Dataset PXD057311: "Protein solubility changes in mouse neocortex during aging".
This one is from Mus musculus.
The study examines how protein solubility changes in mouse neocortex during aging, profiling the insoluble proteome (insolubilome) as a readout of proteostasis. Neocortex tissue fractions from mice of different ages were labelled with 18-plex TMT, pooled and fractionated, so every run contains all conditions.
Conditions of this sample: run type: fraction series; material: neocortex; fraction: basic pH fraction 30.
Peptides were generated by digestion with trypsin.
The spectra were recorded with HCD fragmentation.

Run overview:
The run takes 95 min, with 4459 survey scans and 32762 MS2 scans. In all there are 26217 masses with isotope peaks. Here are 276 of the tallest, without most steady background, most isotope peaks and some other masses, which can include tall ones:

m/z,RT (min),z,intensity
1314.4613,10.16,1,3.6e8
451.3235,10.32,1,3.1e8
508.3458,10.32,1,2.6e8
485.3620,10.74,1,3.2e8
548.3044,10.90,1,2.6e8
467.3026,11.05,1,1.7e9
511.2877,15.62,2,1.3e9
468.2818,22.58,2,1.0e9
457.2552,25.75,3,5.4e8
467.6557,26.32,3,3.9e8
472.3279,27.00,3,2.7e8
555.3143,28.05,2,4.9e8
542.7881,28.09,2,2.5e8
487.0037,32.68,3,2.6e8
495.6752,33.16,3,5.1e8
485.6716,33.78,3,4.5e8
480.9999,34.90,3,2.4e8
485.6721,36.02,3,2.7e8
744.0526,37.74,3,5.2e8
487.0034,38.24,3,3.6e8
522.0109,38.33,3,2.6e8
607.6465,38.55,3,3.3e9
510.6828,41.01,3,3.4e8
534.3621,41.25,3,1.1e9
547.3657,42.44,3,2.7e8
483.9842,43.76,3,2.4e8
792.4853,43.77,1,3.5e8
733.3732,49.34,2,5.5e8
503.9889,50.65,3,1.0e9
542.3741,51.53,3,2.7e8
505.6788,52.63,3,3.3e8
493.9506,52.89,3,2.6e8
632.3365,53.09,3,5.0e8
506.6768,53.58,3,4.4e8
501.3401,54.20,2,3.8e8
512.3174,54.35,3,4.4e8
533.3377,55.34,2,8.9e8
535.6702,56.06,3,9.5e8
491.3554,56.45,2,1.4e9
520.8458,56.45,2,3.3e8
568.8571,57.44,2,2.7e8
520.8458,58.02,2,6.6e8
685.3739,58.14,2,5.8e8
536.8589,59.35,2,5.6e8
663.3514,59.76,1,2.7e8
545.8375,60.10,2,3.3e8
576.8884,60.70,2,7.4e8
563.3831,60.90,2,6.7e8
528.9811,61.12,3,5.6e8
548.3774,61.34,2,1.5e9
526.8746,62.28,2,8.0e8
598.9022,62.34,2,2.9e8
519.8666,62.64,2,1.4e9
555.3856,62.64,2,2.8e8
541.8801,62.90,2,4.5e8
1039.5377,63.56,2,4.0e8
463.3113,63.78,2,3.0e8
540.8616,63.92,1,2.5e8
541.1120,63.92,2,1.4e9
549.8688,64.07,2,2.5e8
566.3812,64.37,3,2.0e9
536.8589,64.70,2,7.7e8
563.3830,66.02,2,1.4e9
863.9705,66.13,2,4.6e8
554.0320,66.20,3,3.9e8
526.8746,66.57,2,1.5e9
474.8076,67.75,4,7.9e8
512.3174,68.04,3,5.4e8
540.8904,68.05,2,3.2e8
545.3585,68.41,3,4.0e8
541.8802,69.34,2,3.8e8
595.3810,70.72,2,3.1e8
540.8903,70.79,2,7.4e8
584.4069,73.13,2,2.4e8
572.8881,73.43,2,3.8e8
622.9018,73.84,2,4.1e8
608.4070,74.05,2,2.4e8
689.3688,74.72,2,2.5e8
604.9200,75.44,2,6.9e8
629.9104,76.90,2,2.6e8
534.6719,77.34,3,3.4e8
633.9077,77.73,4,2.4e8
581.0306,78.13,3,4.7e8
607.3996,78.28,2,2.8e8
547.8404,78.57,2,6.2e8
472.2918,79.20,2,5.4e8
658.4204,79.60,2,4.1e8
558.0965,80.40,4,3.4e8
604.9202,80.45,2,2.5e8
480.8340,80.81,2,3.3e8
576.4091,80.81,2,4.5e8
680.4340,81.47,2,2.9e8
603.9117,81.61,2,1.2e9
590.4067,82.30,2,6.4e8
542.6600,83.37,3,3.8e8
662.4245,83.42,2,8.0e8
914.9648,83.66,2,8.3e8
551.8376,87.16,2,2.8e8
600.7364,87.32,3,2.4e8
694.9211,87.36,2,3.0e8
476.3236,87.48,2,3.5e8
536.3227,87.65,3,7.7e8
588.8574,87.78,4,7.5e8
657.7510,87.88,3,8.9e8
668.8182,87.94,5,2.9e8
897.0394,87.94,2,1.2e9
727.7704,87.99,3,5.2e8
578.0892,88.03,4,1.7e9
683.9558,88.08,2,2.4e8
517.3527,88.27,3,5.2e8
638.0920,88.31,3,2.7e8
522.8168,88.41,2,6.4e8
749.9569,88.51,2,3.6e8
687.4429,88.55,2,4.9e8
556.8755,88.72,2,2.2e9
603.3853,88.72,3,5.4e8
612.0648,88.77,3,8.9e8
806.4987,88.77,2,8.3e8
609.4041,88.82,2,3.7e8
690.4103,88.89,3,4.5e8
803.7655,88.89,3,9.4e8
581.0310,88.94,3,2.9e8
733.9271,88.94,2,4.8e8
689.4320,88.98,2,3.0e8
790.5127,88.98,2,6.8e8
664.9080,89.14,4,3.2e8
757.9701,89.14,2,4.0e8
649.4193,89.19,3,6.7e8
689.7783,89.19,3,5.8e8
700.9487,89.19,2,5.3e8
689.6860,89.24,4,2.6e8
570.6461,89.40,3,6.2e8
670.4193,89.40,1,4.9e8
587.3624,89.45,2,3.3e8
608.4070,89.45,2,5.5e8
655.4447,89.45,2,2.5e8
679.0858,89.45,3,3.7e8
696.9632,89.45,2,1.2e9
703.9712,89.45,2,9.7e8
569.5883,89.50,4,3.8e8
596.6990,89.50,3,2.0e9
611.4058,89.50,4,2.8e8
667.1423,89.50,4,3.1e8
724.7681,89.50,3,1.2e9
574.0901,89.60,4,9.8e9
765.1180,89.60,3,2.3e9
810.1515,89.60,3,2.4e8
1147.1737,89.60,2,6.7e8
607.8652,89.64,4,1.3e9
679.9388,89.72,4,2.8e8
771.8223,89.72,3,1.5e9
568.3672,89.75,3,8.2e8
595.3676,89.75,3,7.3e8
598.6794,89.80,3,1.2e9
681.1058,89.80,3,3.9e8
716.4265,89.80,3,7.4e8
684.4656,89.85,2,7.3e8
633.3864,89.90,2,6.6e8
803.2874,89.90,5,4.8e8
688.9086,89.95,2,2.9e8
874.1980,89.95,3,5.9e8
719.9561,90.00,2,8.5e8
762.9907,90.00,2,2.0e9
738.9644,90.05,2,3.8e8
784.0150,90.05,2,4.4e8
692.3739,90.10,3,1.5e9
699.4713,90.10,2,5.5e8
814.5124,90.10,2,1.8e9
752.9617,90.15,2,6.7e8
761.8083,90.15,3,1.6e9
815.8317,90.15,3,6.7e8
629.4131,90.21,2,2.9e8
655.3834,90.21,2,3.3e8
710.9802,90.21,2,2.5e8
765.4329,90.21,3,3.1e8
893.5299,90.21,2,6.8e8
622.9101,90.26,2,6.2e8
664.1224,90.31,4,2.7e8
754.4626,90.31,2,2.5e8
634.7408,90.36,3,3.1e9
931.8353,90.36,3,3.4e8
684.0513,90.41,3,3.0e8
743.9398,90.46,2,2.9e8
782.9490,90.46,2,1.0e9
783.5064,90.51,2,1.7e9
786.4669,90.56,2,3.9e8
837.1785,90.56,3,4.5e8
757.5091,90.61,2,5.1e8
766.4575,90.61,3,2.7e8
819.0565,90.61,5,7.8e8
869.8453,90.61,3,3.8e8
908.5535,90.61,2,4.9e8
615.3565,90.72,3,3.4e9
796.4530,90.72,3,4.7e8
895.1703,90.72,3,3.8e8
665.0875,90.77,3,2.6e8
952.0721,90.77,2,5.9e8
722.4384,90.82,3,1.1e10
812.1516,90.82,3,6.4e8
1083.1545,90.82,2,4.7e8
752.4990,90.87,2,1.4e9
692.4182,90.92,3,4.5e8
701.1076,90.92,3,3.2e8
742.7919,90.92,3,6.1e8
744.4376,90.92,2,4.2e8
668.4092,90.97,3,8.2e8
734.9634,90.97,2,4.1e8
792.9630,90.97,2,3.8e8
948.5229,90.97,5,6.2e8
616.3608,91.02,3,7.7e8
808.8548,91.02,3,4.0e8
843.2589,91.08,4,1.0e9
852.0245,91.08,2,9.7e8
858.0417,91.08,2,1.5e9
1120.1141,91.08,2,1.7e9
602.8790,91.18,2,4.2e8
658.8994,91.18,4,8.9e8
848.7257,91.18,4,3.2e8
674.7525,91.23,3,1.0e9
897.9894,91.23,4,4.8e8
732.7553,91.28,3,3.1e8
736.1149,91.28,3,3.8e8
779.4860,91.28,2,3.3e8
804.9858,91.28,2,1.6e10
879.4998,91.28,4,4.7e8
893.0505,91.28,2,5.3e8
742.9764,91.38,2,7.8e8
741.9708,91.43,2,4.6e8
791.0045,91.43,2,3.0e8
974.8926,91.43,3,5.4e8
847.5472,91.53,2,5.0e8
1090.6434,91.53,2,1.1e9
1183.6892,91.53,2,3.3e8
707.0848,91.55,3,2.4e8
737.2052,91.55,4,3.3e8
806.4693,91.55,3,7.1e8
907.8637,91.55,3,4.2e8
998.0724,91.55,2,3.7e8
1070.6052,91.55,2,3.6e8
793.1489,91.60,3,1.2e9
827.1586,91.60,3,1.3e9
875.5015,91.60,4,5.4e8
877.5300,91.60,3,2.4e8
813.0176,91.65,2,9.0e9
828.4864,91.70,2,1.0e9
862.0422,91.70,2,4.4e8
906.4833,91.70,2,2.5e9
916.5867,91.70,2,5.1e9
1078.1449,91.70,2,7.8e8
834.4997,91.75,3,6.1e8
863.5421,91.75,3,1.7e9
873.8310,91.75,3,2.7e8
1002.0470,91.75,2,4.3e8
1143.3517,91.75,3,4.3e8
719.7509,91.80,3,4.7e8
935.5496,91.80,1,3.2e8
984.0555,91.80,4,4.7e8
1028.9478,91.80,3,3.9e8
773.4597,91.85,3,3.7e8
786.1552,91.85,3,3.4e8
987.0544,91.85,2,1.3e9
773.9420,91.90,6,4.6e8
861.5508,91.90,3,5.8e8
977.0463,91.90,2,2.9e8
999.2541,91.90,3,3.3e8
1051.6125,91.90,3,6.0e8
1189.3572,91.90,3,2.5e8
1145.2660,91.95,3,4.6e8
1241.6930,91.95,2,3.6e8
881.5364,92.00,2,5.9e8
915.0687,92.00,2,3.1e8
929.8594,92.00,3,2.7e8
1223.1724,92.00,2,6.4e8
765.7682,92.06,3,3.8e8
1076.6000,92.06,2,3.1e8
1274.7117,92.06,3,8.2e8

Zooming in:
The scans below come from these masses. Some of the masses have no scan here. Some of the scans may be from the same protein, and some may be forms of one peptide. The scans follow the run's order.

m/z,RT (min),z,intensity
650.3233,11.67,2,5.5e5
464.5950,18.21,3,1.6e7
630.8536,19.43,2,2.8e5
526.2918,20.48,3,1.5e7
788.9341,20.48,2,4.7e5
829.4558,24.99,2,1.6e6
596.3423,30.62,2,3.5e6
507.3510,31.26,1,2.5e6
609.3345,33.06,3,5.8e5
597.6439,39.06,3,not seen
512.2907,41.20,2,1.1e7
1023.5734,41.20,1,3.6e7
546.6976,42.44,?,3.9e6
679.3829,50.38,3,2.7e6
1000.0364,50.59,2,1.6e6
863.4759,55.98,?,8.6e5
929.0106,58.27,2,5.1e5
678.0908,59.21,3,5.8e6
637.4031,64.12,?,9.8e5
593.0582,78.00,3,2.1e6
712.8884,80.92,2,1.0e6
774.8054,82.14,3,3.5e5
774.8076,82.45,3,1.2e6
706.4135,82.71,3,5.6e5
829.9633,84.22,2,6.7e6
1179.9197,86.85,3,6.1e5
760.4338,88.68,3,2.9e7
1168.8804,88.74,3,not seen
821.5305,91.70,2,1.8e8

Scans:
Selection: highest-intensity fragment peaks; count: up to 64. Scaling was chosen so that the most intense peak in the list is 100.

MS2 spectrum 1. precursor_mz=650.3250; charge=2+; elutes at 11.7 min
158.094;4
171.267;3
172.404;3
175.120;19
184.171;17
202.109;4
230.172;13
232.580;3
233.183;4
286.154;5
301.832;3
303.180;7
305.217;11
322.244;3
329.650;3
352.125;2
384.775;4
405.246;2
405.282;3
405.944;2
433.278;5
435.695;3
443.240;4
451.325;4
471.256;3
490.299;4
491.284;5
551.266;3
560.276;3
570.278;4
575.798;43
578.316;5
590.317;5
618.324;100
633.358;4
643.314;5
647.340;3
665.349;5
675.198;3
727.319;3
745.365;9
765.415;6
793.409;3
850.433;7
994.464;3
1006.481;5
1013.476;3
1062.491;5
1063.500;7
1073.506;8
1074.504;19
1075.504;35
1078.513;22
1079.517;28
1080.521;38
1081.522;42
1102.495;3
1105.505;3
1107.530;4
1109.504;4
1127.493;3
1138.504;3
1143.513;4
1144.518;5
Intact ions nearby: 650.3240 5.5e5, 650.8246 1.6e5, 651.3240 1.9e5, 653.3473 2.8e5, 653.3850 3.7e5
Match: [TMTpro]-GESSQGM[Oxidation]QR [0.90]
Explained peaks:
- y1-NH3, 158.094
- y1, 175.120
- y2-NH3, 286.154
- y2, 303.180
- cleaved tag, 305.217
- y4-CH4SO, 443.240
- b2, 491.284
- b3, 578.316
- precursor-CH4SO^2, 618.324
- b4-H2O, 647.340
- b4, 665.349
- y7-CH4SO, 745.365
- a5, 765.415
- b5, 793.409
- b6, 850.433

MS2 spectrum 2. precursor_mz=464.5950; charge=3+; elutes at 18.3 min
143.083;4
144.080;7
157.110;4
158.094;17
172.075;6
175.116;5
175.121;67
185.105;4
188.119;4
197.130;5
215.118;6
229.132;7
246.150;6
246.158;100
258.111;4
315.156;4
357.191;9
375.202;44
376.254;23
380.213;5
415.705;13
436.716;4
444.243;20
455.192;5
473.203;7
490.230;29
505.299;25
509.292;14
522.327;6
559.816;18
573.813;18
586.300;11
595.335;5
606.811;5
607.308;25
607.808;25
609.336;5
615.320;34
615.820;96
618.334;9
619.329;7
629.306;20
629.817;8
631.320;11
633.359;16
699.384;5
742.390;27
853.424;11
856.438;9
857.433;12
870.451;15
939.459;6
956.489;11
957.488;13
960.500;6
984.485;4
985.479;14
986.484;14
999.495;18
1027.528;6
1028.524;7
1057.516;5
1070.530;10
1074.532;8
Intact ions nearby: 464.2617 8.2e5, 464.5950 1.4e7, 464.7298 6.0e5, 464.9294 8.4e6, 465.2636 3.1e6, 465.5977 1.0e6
Match: [TMTpro]-AEQLRDEAR [0.99]
Explained peaks:
- y1-H2O, 157.110
- y1-NH3, 158.094
- y1, 175.121
- y2-NH3, 229.132
- y2, 246.158
- EQ internal, 258.111
- y5-NH3^2, 315.156
- y3-H2O, 357.191
- y3, 375.202
- b1, 376.254
- y6^2, 380.213
- y7^2, 444.243
- y4-NH3, 473.203
- y4, 490.230
- b2, 505.299
- b6^2, 509.292
- b7^2, 573.813
- b8^2, 609.336
- y5-NH3, 629.306
- b3, 633.359
- y6-NH3, 742.390
- y7-NH3, 870.451
- y8-NH3, 999.495

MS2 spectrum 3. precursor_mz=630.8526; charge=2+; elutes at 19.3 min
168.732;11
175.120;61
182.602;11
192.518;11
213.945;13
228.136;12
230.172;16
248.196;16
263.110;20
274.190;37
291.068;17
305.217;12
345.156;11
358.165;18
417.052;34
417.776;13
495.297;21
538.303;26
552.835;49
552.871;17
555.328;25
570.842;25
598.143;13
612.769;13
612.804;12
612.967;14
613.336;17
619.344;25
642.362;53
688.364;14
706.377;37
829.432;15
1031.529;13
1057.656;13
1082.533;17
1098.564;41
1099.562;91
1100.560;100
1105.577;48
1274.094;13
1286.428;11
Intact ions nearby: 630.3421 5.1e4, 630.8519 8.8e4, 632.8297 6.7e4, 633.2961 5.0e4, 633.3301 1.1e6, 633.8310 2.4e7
Match: [TMTpro]-QGESPPSVR [0.95]
Explained peaks:
- y1, 175.120
- y2, 274.190
- cleaved tag, 305.217
- y5-NH3, 538.303
- y5, 555.328
- b3, 619.344
- y6, 642.362
- b4-H2O, 688.364
- b4, 706.377

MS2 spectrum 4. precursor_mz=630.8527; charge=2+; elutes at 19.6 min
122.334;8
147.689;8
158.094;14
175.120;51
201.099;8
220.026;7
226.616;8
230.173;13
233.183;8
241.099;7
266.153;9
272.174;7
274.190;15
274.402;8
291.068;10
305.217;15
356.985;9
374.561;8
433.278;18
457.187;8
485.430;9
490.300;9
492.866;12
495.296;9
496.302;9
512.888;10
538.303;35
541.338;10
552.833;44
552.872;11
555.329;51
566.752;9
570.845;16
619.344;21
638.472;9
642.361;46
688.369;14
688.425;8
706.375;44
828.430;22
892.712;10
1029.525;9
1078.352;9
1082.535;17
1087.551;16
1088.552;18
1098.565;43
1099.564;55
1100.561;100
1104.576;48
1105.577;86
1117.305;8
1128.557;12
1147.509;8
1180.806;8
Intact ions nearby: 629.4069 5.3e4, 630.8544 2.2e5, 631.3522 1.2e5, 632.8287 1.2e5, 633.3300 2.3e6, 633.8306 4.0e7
The same precursor as scan 3 and at about the same time. Recurring here: that scan's b3, b4, y1, y2, y5 and y6.
Match: [TMTpro]-QGESPPSVR [0.99]
Explained peaks:
- y1-NH3, 158.094
- y1, 175.120
- y2, 274.190
- cleaved tag, 305.217
- b1, 433.278
- b2, 490.300
- y5-NH3, 538.303
- y5, 555.329
- b3, 619.344
- y6, 642.361
- b4-H2O, 688.369
- b4, 706.375
- y8, 828.430

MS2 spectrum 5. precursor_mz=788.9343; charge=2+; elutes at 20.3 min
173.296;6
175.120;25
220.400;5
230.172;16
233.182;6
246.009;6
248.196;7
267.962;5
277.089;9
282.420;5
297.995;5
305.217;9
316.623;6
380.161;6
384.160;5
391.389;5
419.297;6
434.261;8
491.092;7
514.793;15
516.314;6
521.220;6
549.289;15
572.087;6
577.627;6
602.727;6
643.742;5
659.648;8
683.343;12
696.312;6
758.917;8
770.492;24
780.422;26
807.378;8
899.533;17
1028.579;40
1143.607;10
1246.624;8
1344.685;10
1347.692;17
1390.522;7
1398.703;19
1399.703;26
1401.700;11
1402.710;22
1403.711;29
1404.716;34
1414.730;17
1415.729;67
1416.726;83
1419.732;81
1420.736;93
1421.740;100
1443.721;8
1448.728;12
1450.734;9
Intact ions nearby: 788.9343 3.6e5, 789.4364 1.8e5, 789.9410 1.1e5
Match: [TMTpro]-EDEEYK[TMTpro]R [0.99]
Explained peaks:
- y1, 175.120
- cleaved tag, 305.217
- b1, 434.261
- y5^2, 514.793
- b2, 549.289
- y3, 770.492
- precursor-NH3^2, 780.422
- b4, 807.378
- y4, 899.533
- y5, 1028.579
- y6, 1143.607

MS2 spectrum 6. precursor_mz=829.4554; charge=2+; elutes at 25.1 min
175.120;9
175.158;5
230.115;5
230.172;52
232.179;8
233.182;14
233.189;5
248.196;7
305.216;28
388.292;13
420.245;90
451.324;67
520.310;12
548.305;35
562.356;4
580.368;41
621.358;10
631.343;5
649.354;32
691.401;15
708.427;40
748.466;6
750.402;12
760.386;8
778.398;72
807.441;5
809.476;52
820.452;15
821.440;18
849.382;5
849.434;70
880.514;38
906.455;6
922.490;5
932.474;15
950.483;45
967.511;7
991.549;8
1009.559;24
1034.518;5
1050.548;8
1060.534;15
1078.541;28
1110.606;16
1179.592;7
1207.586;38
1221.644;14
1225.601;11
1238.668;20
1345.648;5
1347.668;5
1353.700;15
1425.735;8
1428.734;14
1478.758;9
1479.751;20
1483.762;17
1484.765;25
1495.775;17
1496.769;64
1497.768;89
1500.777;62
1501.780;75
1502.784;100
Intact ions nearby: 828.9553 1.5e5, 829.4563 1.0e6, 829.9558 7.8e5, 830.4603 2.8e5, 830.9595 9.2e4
Match: [TMTpro]-DQTEATQEK[TMTpro] [0.99]
Explained peaks:
- QT internal, 230.115
- cleaved tag, 305.216
- b1, 420.245
- y1, 451.324
- a2, 520.310
- b2, 548.305
- y2-H2O, 562.356
- y2, 580.368
- a3, 621.358
- b3-H2O, 631.343
- b3, 649.354
- y3-NH3, 691.401
- y3, 708.427
- a4, 750.402
- b4-H2O, 760.386
- b4, 778.398
- y4, 809.476
- precursor-H2O^2, 820.452
- a5, 821.440
- b5, 849.434
- y5, 880.514
- a6, 922.490
- b6-H2O, 932.474
- b6, 950.483
- y6-H2O, 991.549
- y6, 1009.559
- a7, 1050.548
- b7-H2O, 1060.534
- b7, 1078.541
- y7, 1110.606
- a8, 1179.592
- b8, 1207.586
- y8-NH3, 1221.644
- y8, 1238.668

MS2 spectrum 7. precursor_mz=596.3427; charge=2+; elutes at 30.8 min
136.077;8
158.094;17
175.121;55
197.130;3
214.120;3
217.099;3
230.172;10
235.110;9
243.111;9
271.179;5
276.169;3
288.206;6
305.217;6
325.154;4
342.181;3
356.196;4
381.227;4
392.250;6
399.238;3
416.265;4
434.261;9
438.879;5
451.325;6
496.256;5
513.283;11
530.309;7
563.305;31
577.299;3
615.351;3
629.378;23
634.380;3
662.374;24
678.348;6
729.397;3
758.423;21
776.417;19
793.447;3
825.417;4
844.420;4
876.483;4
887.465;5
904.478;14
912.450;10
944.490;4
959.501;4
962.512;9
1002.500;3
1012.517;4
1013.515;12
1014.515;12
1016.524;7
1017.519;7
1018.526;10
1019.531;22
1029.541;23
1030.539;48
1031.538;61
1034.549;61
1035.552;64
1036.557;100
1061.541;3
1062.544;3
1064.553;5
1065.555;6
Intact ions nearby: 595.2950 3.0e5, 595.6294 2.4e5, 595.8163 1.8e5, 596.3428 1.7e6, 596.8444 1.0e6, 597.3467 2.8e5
Match: [TMTpro]-EEVNQLR [0.99]
Explained peaks:
- y1-NH3, 158.094
- y1, 175.121
- y2-NH3, 271.179
- y2, 288.206
- cleaved tag, 305.217
- VNQ internal, 342.181
- NQL internal, 356.196
- y3-NH3, 399.238
- y3, 416.265
- b1, 434.261
- y4-NH3, 513.283
- y4, 530.309
- b2, 563.305
- y5, 629.378
- a3, 634.380
- b3, 662.374
- y6, 758.423
- b4, 776.417
- a5, 876.483
- b5, 904.478

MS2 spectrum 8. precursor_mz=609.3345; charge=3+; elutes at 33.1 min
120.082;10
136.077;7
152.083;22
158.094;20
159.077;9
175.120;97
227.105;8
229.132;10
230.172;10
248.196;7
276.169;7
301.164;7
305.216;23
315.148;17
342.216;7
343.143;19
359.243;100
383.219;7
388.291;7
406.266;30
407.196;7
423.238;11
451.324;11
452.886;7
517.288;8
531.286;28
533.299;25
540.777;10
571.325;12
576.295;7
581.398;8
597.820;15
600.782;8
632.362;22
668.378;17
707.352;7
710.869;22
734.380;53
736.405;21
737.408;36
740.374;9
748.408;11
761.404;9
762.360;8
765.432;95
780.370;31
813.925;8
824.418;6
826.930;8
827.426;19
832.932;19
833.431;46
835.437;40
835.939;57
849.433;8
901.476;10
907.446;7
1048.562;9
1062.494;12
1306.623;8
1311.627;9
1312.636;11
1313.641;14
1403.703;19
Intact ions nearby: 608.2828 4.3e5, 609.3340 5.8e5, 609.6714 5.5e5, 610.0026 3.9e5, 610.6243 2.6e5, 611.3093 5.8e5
Match: [TMTpro]-TPEEGSRPPPDLAR [0.99]
Explained peaks:
- y1-NH3, 158.094
- y1, 175.120
- PE internal, 227.105
- y2-NH3, 229.132
- GSR internal, 301.164
- cleaved tag, 305.216
- y3-NH3, 342.216
- y3, 359.243
- y7^2, 383.219
- b1, 406.266
- PPPD internal, 407.196
- b7^2, 531.286
- y10^2, 533.299
- y5, 571.325
- y11^2, 597.820
- b3, 632.362
- y6, 668.378
- y13^2, 710.869
- b11^2, 734.380
- y7-NH3, 748.408
- b4, 761.404
- y7, 765.432
- y10-NH3, 1048.562
- y13-NH3, 1403.703

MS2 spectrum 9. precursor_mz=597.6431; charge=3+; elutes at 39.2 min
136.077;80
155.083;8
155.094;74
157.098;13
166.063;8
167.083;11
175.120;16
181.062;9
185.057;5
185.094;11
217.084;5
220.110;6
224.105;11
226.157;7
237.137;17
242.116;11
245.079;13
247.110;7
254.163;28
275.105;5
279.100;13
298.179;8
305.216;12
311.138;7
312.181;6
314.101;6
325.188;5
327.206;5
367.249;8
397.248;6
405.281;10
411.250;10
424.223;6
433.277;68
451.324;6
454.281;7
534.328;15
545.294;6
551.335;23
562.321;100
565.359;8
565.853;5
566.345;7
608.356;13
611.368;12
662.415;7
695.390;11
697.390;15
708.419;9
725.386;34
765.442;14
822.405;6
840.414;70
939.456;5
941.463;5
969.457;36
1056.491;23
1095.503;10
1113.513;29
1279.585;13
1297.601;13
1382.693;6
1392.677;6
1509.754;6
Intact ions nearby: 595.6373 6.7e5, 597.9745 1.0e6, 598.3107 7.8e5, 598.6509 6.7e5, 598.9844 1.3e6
Match: [TMTpro]-QEYDEGGPSIVHR [0.99]
Explained peaks:
- immonium Y, 136.077
- GP internal, 155.083
- PS-CO internal, 157.098
- PS-H2O internal, 167.083
- y1, 175.120
- PS internal, 185.094
- DE-CO internal, 217.084
- GPS-H2O internal, 224.105
- VH internal, 237.137
- GPS internal, 242.116
- DE internal, 245.079
- YD internal, 279.100
- PSI internal, 298.179
- cleaved tag, 305.216
- y2, 312.181
- PSIV internal, 397.248
- a1, 405.281
- y3, 411.250
- b1, 433.277
- a2, 534.328
- b2-NH3, 545.294
- b2, 562.321
- y5, 611.368
- a3, 697.390
- y6, 708.419
- b3, 725.386
- y7, 765.442
- b4-H2O, 822.405
- b4, 840.414
- a5, 941.463
- b5, 969.457

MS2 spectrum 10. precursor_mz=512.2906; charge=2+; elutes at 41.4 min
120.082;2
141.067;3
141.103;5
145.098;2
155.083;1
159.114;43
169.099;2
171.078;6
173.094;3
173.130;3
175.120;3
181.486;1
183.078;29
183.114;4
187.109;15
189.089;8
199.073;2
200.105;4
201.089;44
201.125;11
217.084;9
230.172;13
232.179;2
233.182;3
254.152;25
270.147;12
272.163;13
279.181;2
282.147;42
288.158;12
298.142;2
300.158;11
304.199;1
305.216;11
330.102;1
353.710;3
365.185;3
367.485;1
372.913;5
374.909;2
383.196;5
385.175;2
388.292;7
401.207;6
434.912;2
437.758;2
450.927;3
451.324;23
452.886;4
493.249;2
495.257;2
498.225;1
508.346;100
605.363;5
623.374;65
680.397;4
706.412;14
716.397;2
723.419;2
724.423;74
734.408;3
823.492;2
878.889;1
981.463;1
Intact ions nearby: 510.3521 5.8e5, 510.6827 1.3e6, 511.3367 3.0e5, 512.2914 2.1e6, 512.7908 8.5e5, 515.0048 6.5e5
Match: [Acetyl]-ASVTDGK[TMTpro] [0.99]
Explained peaks:
- SV-CO internal, 159.114
- SV-H2O internal, 169.099
- a2, 173.094
- VT-CO internal, 173.130
- b2-H2O, 183.078
- VT-H2O internal, 183.114
- SV internal, 187.109
- TD-CO internal, 189.089
- TD-H2O internal, 199.073
- b2, 201.089
- VT internal, 201.125
- TD internal, 217.084
- SVT-H2O internal, 270.147
- a3, 272.163
- b3-H2O, 282.147
- SVT internal, 288.158
- b3, 300.158
- cleaved tag, 305.216
- y4-H2O^2, 353.710
- b4-H2O, 383.196
- b4, 401.207
- y1, 451.324
- b5-H2O, 498.225
- y2, 508.346
- y3-H2O, 605.363
- y3, 623.374
- y4-H2O, 706.412
- y4, 724.423
- y5, 823.492

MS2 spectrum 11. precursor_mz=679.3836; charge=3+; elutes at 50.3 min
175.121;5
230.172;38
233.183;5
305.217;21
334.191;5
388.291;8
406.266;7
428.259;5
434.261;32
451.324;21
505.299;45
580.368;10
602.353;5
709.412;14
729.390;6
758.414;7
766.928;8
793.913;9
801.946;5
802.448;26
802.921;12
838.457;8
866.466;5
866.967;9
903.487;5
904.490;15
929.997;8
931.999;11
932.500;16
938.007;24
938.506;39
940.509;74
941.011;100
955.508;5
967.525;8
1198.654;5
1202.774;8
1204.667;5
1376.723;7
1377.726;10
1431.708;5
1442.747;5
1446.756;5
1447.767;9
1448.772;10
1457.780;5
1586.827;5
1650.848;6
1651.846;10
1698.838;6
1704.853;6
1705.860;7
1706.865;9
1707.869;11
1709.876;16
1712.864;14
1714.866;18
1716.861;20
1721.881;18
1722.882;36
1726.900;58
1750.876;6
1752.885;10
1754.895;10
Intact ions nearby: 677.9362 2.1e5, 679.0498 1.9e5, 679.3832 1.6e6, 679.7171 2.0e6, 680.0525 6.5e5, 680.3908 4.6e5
Match: [TMTpro]-EAPPRELTEEEK[TMTpro] [0.99]
Explained peaks:
- cleaved tag, 305.217
- a1, 406.266
- b5^2, 428.259
- b1, 434.261
- y1, 451.324
- b2, 505.299
- y2, 580.368
- b3, 602.353
- y3, 709.412
- y11^2, 801.946
- y4, 838.457
- b6-NH3, 967.525

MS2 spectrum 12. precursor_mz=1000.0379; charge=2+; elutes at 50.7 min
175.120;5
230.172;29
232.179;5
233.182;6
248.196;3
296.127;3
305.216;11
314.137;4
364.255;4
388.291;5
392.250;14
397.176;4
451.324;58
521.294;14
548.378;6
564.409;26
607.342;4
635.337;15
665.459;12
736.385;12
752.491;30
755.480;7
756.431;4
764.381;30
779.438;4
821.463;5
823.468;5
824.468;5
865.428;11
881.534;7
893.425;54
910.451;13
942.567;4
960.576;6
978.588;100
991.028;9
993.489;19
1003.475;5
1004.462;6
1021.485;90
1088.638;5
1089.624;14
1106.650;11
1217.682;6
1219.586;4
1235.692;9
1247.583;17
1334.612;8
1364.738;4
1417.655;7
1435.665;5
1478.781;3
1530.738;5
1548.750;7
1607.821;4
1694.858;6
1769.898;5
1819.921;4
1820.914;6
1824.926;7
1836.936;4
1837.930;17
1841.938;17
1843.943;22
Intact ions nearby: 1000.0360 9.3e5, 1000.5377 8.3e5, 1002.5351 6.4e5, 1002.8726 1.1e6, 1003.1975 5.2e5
Match: [TMTpro]-SENEEQPESTLK[TMTpro] [0.99]
Explained peaks:
- PES-H2O internal, 296.127
- cleaved tag, 305.216
- PES internal, 314.137
- a1, 364.255
- b1, 392.250
- y1, 451.324
- b2, 521.294
- y2, 564.409
- a3, 607.342
- b3, 635.337
- y3, 665.459
- a4, 736.385
- y4, 752.491
- b4, 764.381
- a5, 865.428
- y5, 881.534
- b5, 893.425
- y6-H2O, 960.576
- y6, 978.588
- precursor-H2O^2, 991.028
- a6, 993.489
- b6-H2O, 1003.475
- b6-NH3, 1004.462
- b6, 1021.485
- y7-H2O, 1088.638
- y7-NH3, 1089.624
- y7, 1106.650
- y8-H2O, 1217.682
- a8, 1219.586
- y8, 1235.692
- b8, 1247.583
- b9, 1334.612
- y9, 1364.738
- b10-H2O, 1417.655
- b10, 1435.665
- y10, 1478.781
- b11-H2O, 1530.738
- b11, 1548.750
- y11, 1607.821

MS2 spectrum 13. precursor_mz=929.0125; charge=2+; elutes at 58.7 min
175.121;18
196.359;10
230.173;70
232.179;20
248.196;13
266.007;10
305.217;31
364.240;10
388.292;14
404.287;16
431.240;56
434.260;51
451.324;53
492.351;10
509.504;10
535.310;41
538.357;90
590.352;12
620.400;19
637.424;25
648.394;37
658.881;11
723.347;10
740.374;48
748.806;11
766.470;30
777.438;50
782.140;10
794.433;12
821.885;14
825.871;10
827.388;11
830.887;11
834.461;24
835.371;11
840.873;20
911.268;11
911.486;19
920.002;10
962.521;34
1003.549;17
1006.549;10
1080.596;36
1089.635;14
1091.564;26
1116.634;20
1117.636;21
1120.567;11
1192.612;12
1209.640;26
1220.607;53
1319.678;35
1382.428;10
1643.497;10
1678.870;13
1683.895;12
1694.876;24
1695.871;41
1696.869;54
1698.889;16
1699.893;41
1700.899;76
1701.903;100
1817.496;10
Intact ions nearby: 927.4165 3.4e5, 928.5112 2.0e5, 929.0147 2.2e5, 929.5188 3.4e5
Match: [TMTpro]-ETLEGQEEVSK[TMTpro] [0.90]
Explained peaks:
- cleaved tag, 305.217
- b1, 434.260
- y1, 451.324
- b2, 535.310
- y2, 538.357
- a3, 620.400
- y3, 637.424
- b3, 648.394
- y4, 766.470
- b4, 777.438
- b5, 834.461
- b6, 962.521
- y6-NH3, 1006.549
- y7, 1080.596
- b7, 1091.564
- y8-NH3, 1192.612
- y8, 1209.640
- b8, 1220.607
- b9, 1319.678

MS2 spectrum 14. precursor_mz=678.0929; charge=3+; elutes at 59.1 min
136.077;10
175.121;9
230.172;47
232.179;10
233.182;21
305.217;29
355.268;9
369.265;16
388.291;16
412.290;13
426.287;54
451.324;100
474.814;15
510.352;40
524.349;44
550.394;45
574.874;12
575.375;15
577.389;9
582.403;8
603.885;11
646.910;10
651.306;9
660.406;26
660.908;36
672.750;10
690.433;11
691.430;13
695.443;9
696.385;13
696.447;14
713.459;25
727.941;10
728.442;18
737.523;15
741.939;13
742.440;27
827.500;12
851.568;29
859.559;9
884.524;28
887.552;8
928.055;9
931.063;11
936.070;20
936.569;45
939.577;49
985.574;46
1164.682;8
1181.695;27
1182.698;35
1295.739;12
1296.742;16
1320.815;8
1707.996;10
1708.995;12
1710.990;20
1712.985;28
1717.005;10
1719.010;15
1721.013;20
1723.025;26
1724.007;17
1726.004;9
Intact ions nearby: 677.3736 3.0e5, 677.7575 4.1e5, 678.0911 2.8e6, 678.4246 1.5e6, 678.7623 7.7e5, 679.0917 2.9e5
Match: [TMTpro]-K[TMTpro]NPVTGNYVK[TMTpro] [0.99]
Explained peaks:
- immonium Y, 136.077
- cleaved tag, 305.217
- b1^2, 369.265
- b2^2, 426.287
- y1, 451.324
- b3^2, 474.814
- b4^2, 524.349
- y2, 550.394
- b5^2, 574.874
- b5^2 iso1, 575.375
- b7^2, 660.406
- b7^2 iso1, 660.908
- y3-H2O, 695.443
- y3, 713.459
- b1, 737.523
- b8^2, 741.939
- y4, 827.500
- b2, 851.568
- y5, 884.524
- y6, 985.574
- y8, 1181.695
- y8 iso1, 1182.698
- y9, 1295.739
- y9 iso1, 1296.742

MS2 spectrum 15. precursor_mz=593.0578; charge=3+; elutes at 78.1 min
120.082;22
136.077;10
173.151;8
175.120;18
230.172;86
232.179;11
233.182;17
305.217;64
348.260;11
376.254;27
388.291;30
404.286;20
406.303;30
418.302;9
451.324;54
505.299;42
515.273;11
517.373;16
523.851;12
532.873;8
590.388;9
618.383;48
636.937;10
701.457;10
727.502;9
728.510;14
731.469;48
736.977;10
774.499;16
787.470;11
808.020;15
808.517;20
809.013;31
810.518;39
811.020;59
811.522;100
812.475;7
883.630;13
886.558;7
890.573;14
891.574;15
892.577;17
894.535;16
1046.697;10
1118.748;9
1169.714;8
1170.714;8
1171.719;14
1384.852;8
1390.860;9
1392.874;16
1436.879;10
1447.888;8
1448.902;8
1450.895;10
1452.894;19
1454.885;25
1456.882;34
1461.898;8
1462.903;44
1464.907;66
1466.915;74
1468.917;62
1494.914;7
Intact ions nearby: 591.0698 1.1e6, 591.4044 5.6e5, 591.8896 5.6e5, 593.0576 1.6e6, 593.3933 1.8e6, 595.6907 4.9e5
Match: [TMTpro]-AELLYK[TMTpro]K[TMTpro] [0.99]
Explained peaks:
- immonium Y, 136.077
- cleaved tag, 305.217
- a1, 348.260
- b1, 376.254
- y1, 451.324
- b2, 505.299
- y3^2, 523.851
- a3, 590.388
- b3, 618.383
- y5^2, 636.937
- y6^2, 701.457
- b4, 731.469
- y2, 883.630
- b5, 894.535
- y3, 1046.697

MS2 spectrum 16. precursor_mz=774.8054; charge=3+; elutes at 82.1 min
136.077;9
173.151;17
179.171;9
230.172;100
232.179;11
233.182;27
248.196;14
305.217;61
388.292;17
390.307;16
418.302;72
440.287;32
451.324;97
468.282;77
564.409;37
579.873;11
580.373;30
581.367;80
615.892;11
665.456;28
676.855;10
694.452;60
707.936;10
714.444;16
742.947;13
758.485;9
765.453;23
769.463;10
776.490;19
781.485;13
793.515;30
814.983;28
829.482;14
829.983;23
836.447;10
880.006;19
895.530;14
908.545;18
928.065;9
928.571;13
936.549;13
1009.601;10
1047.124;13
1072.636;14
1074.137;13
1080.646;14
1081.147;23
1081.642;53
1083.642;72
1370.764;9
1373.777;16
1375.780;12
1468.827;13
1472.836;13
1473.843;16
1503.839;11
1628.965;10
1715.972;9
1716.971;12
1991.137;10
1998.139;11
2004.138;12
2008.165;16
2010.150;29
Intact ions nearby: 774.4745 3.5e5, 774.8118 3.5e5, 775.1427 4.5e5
Match: [TMTpro]-YLISNSK[TMTpro]DQTIK[TMTpro] [0.99]
Explained peaks:
- immonium Y, 136.077
- cleaved tag, 305.217
- a1, 440.287
- y1, 451.324
- b1, 468.282
- y2, 564.409
- b2, 581.367
- y3, 665.456
- b3, 694.452
- b7^2, 707.936
- y7^2, 714.444
- b8^2, 765.453
- y4-NH3, 776.490
- b4, 781.485
- y4, 793.515
- y9^2, 814.983
- b9^2, 829.482
- b9^2 iso1, 829.983
- b10^2, 880.006
- b5, 895.530
- y5, 908.545
- y11^2, 928.065
- y11^2 iso1, 928.571
- b11^2, 936.549
- y9, 1628.965

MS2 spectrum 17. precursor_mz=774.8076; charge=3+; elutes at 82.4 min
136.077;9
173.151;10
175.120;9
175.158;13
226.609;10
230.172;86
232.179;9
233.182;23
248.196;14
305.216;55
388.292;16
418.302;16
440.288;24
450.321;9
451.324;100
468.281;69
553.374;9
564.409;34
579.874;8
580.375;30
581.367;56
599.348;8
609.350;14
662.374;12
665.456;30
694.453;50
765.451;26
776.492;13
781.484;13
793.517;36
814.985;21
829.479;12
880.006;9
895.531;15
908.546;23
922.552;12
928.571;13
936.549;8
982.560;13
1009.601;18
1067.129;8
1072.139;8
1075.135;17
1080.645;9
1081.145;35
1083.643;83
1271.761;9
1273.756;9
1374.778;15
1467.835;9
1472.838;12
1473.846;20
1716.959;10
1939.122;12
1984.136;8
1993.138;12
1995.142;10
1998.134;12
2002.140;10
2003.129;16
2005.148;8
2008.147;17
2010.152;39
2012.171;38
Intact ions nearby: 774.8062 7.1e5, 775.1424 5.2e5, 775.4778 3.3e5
The same precursor as scan 16 and at about the same time. Shared peaks include that scan's b10^2, b11^2, y1, y2, y3, y4, y5 and y9^2.
Match: [TMTpro]-YLISNSK[TMTpro]DQTIK[TMTpro] [0.99]
Explained peaks:
- immonium Y, 136.077
- cleaved tag, 305.216
- a1, 440.288
- y1, 451.324
- b1, 468.281
- a2, 553.374
- y2, 564.409
- b2, 581.367
- y3, 665.456
- b3, 694.453
- b8^2, 765.451
- y4-NH3, 776.492
- b4, 781.484
- y4, 793.517
- y9^2, 814.985
- b9^2, 829.479
- b10^2, 880.006
- b5, 895.531
- y5, 908.546
- b11^2, 936.549
- b6, 982.560

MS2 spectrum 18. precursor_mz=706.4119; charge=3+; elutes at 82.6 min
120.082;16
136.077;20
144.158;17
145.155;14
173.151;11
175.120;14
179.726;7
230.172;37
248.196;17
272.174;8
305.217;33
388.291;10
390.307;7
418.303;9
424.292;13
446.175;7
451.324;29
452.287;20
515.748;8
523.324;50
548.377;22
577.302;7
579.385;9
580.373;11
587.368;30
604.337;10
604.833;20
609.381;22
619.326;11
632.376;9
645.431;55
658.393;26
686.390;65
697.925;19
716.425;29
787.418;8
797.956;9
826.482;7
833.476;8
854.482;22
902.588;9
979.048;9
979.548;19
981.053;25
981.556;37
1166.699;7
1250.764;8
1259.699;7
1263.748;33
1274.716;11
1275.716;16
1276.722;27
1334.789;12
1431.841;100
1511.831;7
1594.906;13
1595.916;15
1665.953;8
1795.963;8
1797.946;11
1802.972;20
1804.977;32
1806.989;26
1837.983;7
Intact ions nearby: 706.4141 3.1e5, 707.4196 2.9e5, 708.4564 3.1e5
Match: [TMTpro]-FAYPAPYTTRPPK[TMTpro] [0.99]
Explained peaks:
- immonium F, 120.082
- immonium Y, 136.077
- cleaved tag, 305.217
- a1, 424.292
- y1, 451.324
- b1, 452.287
- b2, 523.324
- y2, 548.377
- PYTTR internal, 619.326
- y8^2, 632.376
- y3, 645.431
- a3, 658.393
- b3, 686.390
- y10^2, 716.425
- y11^2, 797.956
- a5, 826.482
- y12^2, 833.476
- b5, 854.482
- y5, 902.588
- y7, 1166.699
- y8, 1263.748
- y9, 1334.789
- y10, 1431.841
- y11, 1594.906
- y11 iso1, 1595.916
- y12, 1665.953

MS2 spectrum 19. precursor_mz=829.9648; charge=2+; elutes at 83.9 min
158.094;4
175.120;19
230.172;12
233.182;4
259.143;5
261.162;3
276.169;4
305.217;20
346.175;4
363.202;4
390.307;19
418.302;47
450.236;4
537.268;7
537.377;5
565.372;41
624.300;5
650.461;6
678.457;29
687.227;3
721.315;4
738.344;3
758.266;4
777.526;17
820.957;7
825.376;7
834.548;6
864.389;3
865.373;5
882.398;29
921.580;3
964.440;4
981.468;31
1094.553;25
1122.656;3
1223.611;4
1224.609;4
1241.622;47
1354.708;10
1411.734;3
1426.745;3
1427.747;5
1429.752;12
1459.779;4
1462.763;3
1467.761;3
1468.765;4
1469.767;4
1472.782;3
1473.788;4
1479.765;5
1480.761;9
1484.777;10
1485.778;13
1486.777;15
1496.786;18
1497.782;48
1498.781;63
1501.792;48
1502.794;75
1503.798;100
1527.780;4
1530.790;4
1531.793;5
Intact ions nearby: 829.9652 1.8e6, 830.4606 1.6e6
Match: [TMTpro]-LFIVGSNSSSSTR [0.99]
Explained peaks:
- y1-NH3, 158.094
- y1, 175.120
- y2-NH3, 259.143
- FI internal, 261.162
- y2, 276.169
- cleaved tag, 305.217
- y3-NH3, 346.175
- y3, 363.202
- a1, 390.307
- b1, 418.302
- y4, 450.236
- y5, 537.268
- a2, 537.377
- b2, 565.372
- y6, 624.300
- a3, 650.461
- b3, 678.457
- y7-NH3, 721.315
- y7, 738.344
- b4, 777.526
- precursor-H2O^2, 820.957
- y8, 825.376
- b5, 834.548
- y9-H2O, 864.389
- y9-NH3, 865.373
- y9, 882.398
- b6, 921.580
- y10-NH3, 964.440
- y10, 981.468
- y11, 1094.553
- b8, 1122.656
- y12-H2O, 1223.611
- y12-H2O iso1, 1224.609
- y12, 1241.622

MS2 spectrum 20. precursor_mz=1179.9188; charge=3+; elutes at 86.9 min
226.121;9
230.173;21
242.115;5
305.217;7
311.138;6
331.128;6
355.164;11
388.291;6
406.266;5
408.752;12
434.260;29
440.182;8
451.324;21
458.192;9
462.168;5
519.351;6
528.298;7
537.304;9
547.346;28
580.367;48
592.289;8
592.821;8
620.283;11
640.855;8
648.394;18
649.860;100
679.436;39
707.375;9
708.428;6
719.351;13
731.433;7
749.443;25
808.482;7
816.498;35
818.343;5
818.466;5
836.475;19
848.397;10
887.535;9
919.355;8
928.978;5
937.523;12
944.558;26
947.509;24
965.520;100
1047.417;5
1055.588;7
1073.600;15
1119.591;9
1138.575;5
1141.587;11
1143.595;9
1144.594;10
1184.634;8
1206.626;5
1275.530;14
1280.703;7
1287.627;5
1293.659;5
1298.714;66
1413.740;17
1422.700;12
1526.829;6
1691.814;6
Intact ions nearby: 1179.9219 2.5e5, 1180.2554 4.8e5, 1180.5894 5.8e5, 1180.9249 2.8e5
Match: [TMTpro]-EITTSEPGSSEMGASDQLDPQEGAHVEK[TMTpro] [0.99]
Explained peaks:
- PQ internal, 226.121
- PGS internal, 242.115
- cleaved tag, 305.217
- SDQ internal, 331.128
- PQE internal, 355.164
- a1, 406.266
- y4^2, 408.752
- b1, 434.260
- y1, 451.324
- PGSSE internal, 458.192
- a2, 519.351
- y7-H2O^2, 528.298
- y7^2, 537.304
- b2, 547.346
- y2, 580.367
- y8-NH3^2, 592.821
- PQEGAH internal, 620.283
- y9-H2O^2, 640.855
- b3, 648.394
- y9^2, 649.860
- y3, 679.436
- y10^2, 707.375
- b4-H2O, 731.433
- b4, 749.443
- a5, 808.482
- y4, 816.498
- b5-H2O, 818.466
- b5, 836.475
- y5, 887.535
- y14^2, 928.978
- a6, 937.523
- y6, 944.558
- b6-H2O, 947.509
- b6, 965.520
- y7-H2O, 1055.588
- y7, 1073.600
- b8, 1119.591
- y8-NH3, 1184.634
- b9, 1206.626
- y9-H2O, 1280.703
- b10, 1293.659
- y9, 1298.714
- y10, 1413.740
- b11, 1422.700
- y11, 1526.829

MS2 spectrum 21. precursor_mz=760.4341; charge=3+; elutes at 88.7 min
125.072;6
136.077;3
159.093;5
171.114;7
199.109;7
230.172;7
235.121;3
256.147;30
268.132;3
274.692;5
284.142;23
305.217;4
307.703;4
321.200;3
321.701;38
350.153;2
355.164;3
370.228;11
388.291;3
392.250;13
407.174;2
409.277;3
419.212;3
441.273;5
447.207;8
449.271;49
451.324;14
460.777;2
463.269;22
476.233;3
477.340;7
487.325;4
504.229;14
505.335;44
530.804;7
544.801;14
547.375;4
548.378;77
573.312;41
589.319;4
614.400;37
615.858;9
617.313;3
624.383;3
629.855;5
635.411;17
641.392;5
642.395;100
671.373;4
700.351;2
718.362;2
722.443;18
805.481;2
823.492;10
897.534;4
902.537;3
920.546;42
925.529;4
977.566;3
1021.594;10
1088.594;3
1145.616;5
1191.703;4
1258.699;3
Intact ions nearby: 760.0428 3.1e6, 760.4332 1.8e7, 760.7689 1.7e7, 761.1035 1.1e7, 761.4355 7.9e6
Match: [TMTpro]-SLHPWYGITPTSSPK[TMTpro] [0.99]
Explained peaks:
- immonium Y, 136.077
- immonium W, 159.093
- GI internal, 171.114
- TP internal, 199.109
- HP internal, 235.121
- PW-CO internal, 256.147
- y2^2, 274.692
- PW internal, 284.142
- cleaved tag, 305.217
- b3^2, 321.701
- WY internal, 350.153
- b4^2, 370.228
- b1, 392.250
- WYG internal, 407.174
- PWY internal, 447.207
- y1, 451.324
- y6^2, 460.777
- b5^2, 463.269
- a2, 477.340
- b2-H2O, 487.325
- PWYG internal, 504.229
- b2, 505.335
- b6^2, 544.801
- y2, 548.378
- b7^2, 573.312
- a3, 614.400
- PWYGI internal, 617.313
- b3-H2O, 624.383
- b8^2, 629.855
- y3, 635.411
- b3, 642.395
- b9-H2O^2, 671.373
- PWYGIT internal, 718.362
- y4, 722.443
- y5-H2O, 805.481
- y5, 823.492
- a5, 897.534
- y6-H2O, 902.537
- y6, 920.546
- b5, 925.529
- y7, 1021.594
- b6, 1088.594
- b7, 1145.616
- y9, 1191.703
- b8, 1258.699

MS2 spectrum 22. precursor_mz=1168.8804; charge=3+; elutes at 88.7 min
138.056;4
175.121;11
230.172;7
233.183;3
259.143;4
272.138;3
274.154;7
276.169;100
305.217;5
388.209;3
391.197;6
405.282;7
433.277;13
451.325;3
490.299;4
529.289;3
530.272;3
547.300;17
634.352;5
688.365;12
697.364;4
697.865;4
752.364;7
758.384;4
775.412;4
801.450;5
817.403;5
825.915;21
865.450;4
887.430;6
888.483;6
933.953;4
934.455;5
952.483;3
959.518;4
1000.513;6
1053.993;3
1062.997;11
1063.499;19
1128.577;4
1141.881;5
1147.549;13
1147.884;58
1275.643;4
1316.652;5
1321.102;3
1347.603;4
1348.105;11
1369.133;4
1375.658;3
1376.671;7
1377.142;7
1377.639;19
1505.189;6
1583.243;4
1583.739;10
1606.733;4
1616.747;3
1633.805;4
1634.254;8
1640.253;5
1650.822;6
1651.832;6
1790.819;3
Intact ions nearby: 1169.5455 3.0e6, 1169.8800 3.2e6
Match: [TMTpro]-QGM[Oxidation]DLSANQDEETDQETFQLEIDRDTR [0.99]
Explained peaks:
- y1, 175.121
- y2-NH3, 259.143
- DR internal, 272.138
- y4^2, 274.154
- y2, 276.169
- cleaved tag, 305.217
- y6^2, 388.209
- y3, 391.197
- a1, 405.282
- b1, 433.277
- b2, 490.299
- y4-H2O, 529.289
- y4-NH3, 530.272
- y4, 547.300
- y11-H2O^2, 688.365
- y11^2, 697.364
- y11^2 iso1, 697.865
- b4, 752.364
- y6-NH3, 758.384
- y6, 775.412
- b5-CH4SO, 801.450
- y13-NH3^2, 817.403
- y13^2, 825.915
- b5, 865.450
- y7-NH3, 887.430
- b6-CH4SO, 888.483
- y15^2, 933.953
- y15^2 iso1, 934.455
- b6, 952.483
- b7-CH4SO, 959.518
- y8-NH3, 1000.513
- y17-H2O^2, 1053.993
- y17^2, 1062.997
- y17^2 iso1, 1063.499
- y9-NH3, 1128.577
- precursor-CH4SO^3, 1147.549
- y10-NH3, 1275.643
- b10-CH4SO, 1316.652
- y23^2, 1377.142
- y23^2 iso1, 1377.639
- b25-NH3^2, 1606.733
- y13-NH3, 1633.805
- y13, 1650.822
- y13 iso1, 1651.832
- b14-CH4SO, 1790.819

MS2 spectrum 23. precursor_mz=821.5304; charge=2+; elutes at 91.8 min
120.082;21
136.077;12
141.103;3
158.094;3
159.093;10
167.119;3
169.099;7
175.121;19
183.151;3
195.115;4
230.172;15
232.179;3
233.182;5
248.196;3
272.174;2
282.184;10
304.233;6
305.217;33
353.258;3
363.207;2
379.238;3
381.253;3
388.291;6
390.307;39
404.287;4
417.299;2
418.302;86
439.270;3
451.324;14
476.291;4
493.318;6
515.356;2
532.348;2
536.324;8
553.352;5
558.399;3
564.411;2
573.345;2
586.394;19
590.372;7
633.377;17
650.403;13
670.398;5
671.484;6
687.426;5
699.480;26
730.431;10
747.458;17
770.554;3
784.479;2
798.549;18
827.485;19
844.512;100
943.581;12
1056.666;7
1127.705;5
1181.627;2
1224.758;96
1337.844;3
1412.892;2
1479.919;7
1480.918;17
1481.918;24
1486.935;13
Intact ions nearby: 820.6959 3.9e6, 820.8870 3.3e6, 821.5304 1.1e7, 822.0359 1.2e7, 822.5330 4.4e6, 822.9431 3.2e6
Match: [TMTpro]-LPALVPPPPPALR [0.99]
Explained peaks:
- PA-CO internal, 141.103
- y1-NH3, 158.094
- PP-CO internal, 167.119
- PA internal, 169.099
- y1, 175.121
- PP internal, 195.115
- PAL internal, 282.184
- cleaved tag, 305.217
- PPPA internal, 363.207
- PPAL internal, 379.238
- PALV internal, 381.253
- a1, 390.307
- b1, 418.302
- y4-NH3, 439.270
- PPPAL internal, 476.291
- b2, 515.356
- y5-NH3, 536.324
- y5, 553.352
- a3, 558.399
- PPPPAL internal, 573.345
- b3, 586.394
- y6-NH3, 633.377
- y6, 650.403
- a4, 671.484
- b4, 699.480
- y7-NH3, 730.431
- y7, 747.458
- a5, 770.554
- b5, 798.549
- y8-NH3, 827.485
- y8, 844.512
- y9, 943.581
- y10, 1056.666
- y11, 1127.705
- y12, 1224.758

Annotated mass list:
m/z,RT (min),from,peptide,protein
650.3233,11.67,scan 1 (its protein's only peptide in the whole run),[TMTpro]-GESSQGM[Oxidation]QR,Cd200 (rests on one peptide)
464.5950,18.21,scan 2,[TMTpro]-AEQLRDEAR,Lamb2
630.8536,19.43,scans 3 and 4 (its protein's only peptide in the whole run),[TMTpro]-QGESPPSVR,Tspyl1 (rests on one peptide)
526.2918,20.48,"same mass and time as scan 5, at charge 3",[TMTpro]-EDEEYK[TMTpro]R,Acat1
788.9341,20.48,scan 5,[TMTpro]-EDEEYK[TMTpro]R,Acat1
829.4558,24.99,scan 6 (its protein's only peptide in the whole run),[TMTpro]-DQTEATQEK[TMTpro],Osbpl8 (rests on one peptide)
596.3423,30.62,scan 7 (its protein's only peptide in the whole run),[TMTpro]-EEVNQLR,Pcdh7 (rests on one peptide)
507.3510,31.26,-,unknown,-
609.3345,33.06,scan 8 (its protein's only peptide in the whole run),[TMTpro]-TPEEGSRPPPDLAR,Rpap1 (rests on one peptide)
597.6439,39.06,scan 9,[TMTpro]-QEYDEGGPSIVHR,a variant or close relative of Actg1
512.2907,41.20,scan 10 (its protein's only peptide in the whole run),[Acetyl]-ASVTDGK[TMTpro],Rab3b (rests on one peptide)
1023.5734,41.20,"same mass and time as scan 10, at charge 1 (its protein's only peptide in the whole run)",[Acetyl]-ASVTDGK[TMTpro],Rab3b (rests on one peptide)
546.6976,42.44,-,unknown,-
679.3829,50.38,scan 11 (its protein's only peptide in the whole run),[TMTpro]-EAPPRELTEEEK[TMTpro],Dync1i1 (rests on one peptide)
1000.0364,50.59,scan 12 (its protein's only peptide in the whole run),[TMTpro]-SENEEQPESTLK[TMTpro],Tceal1 (rests on one peptide)
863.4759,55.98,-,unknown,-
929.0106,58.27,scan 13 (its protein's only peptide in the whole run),[TMTpro]-ETLEGQEEVSK[TMTpro],Clgn (rests on one peptide)
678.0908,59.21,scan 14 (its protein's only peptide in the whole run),[TMTpro]-K[TMTpro]NPVTGNYVK[TMTpro],Prkaa2 (rests on one peptide)
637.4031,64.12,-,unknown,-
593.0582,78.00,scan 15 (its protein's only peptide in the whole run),[TMTpro]-AELLYK[TMTpro]K[TMTpro],Hars1 (rests on one peptide)
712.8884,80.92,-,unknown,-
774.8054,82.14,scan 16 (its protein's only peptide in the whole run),[TMTpro]-YLISNSK[TMTpro]DQTIK[TMTpro],Dcaf11 (rests on one peptide)
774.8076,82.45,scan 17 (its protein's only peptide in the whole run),[TMTpro]-YLISNSK[TMTpro]DQTIK[TMTpro],Dcaf11 (rests on one peptide)
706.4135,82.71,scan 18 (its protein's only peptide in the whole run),[TMTpro]-FAYPAPYTTRPPK[TMTpro],Mpp1 (rests on one peptide)
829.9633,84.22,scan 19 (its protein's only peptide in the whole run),[TMTpro]-LFIVGSNSSSSTR,Gclm (rests on one peptide)
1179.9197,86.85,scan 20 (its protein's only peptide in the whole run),[TMTpro]-EITTSEPGSSEMGASDQLDPQEGAHVEK[TMTpro],Gbf1 (rests on one peptide)
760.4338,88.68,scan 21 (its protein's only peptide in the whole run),[TMTpro]-SLHPWYGITPTSSPK[TMTpro],Micall1 (rests on one peptide)
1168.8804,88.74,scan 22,[TMTpro]-QGM[Oxidation]DLSANQDEETDQETFQLEIDRDTR,Fscn1
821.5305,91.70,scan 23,[TMTpro]-LPALVPPPPPALR,Myo18a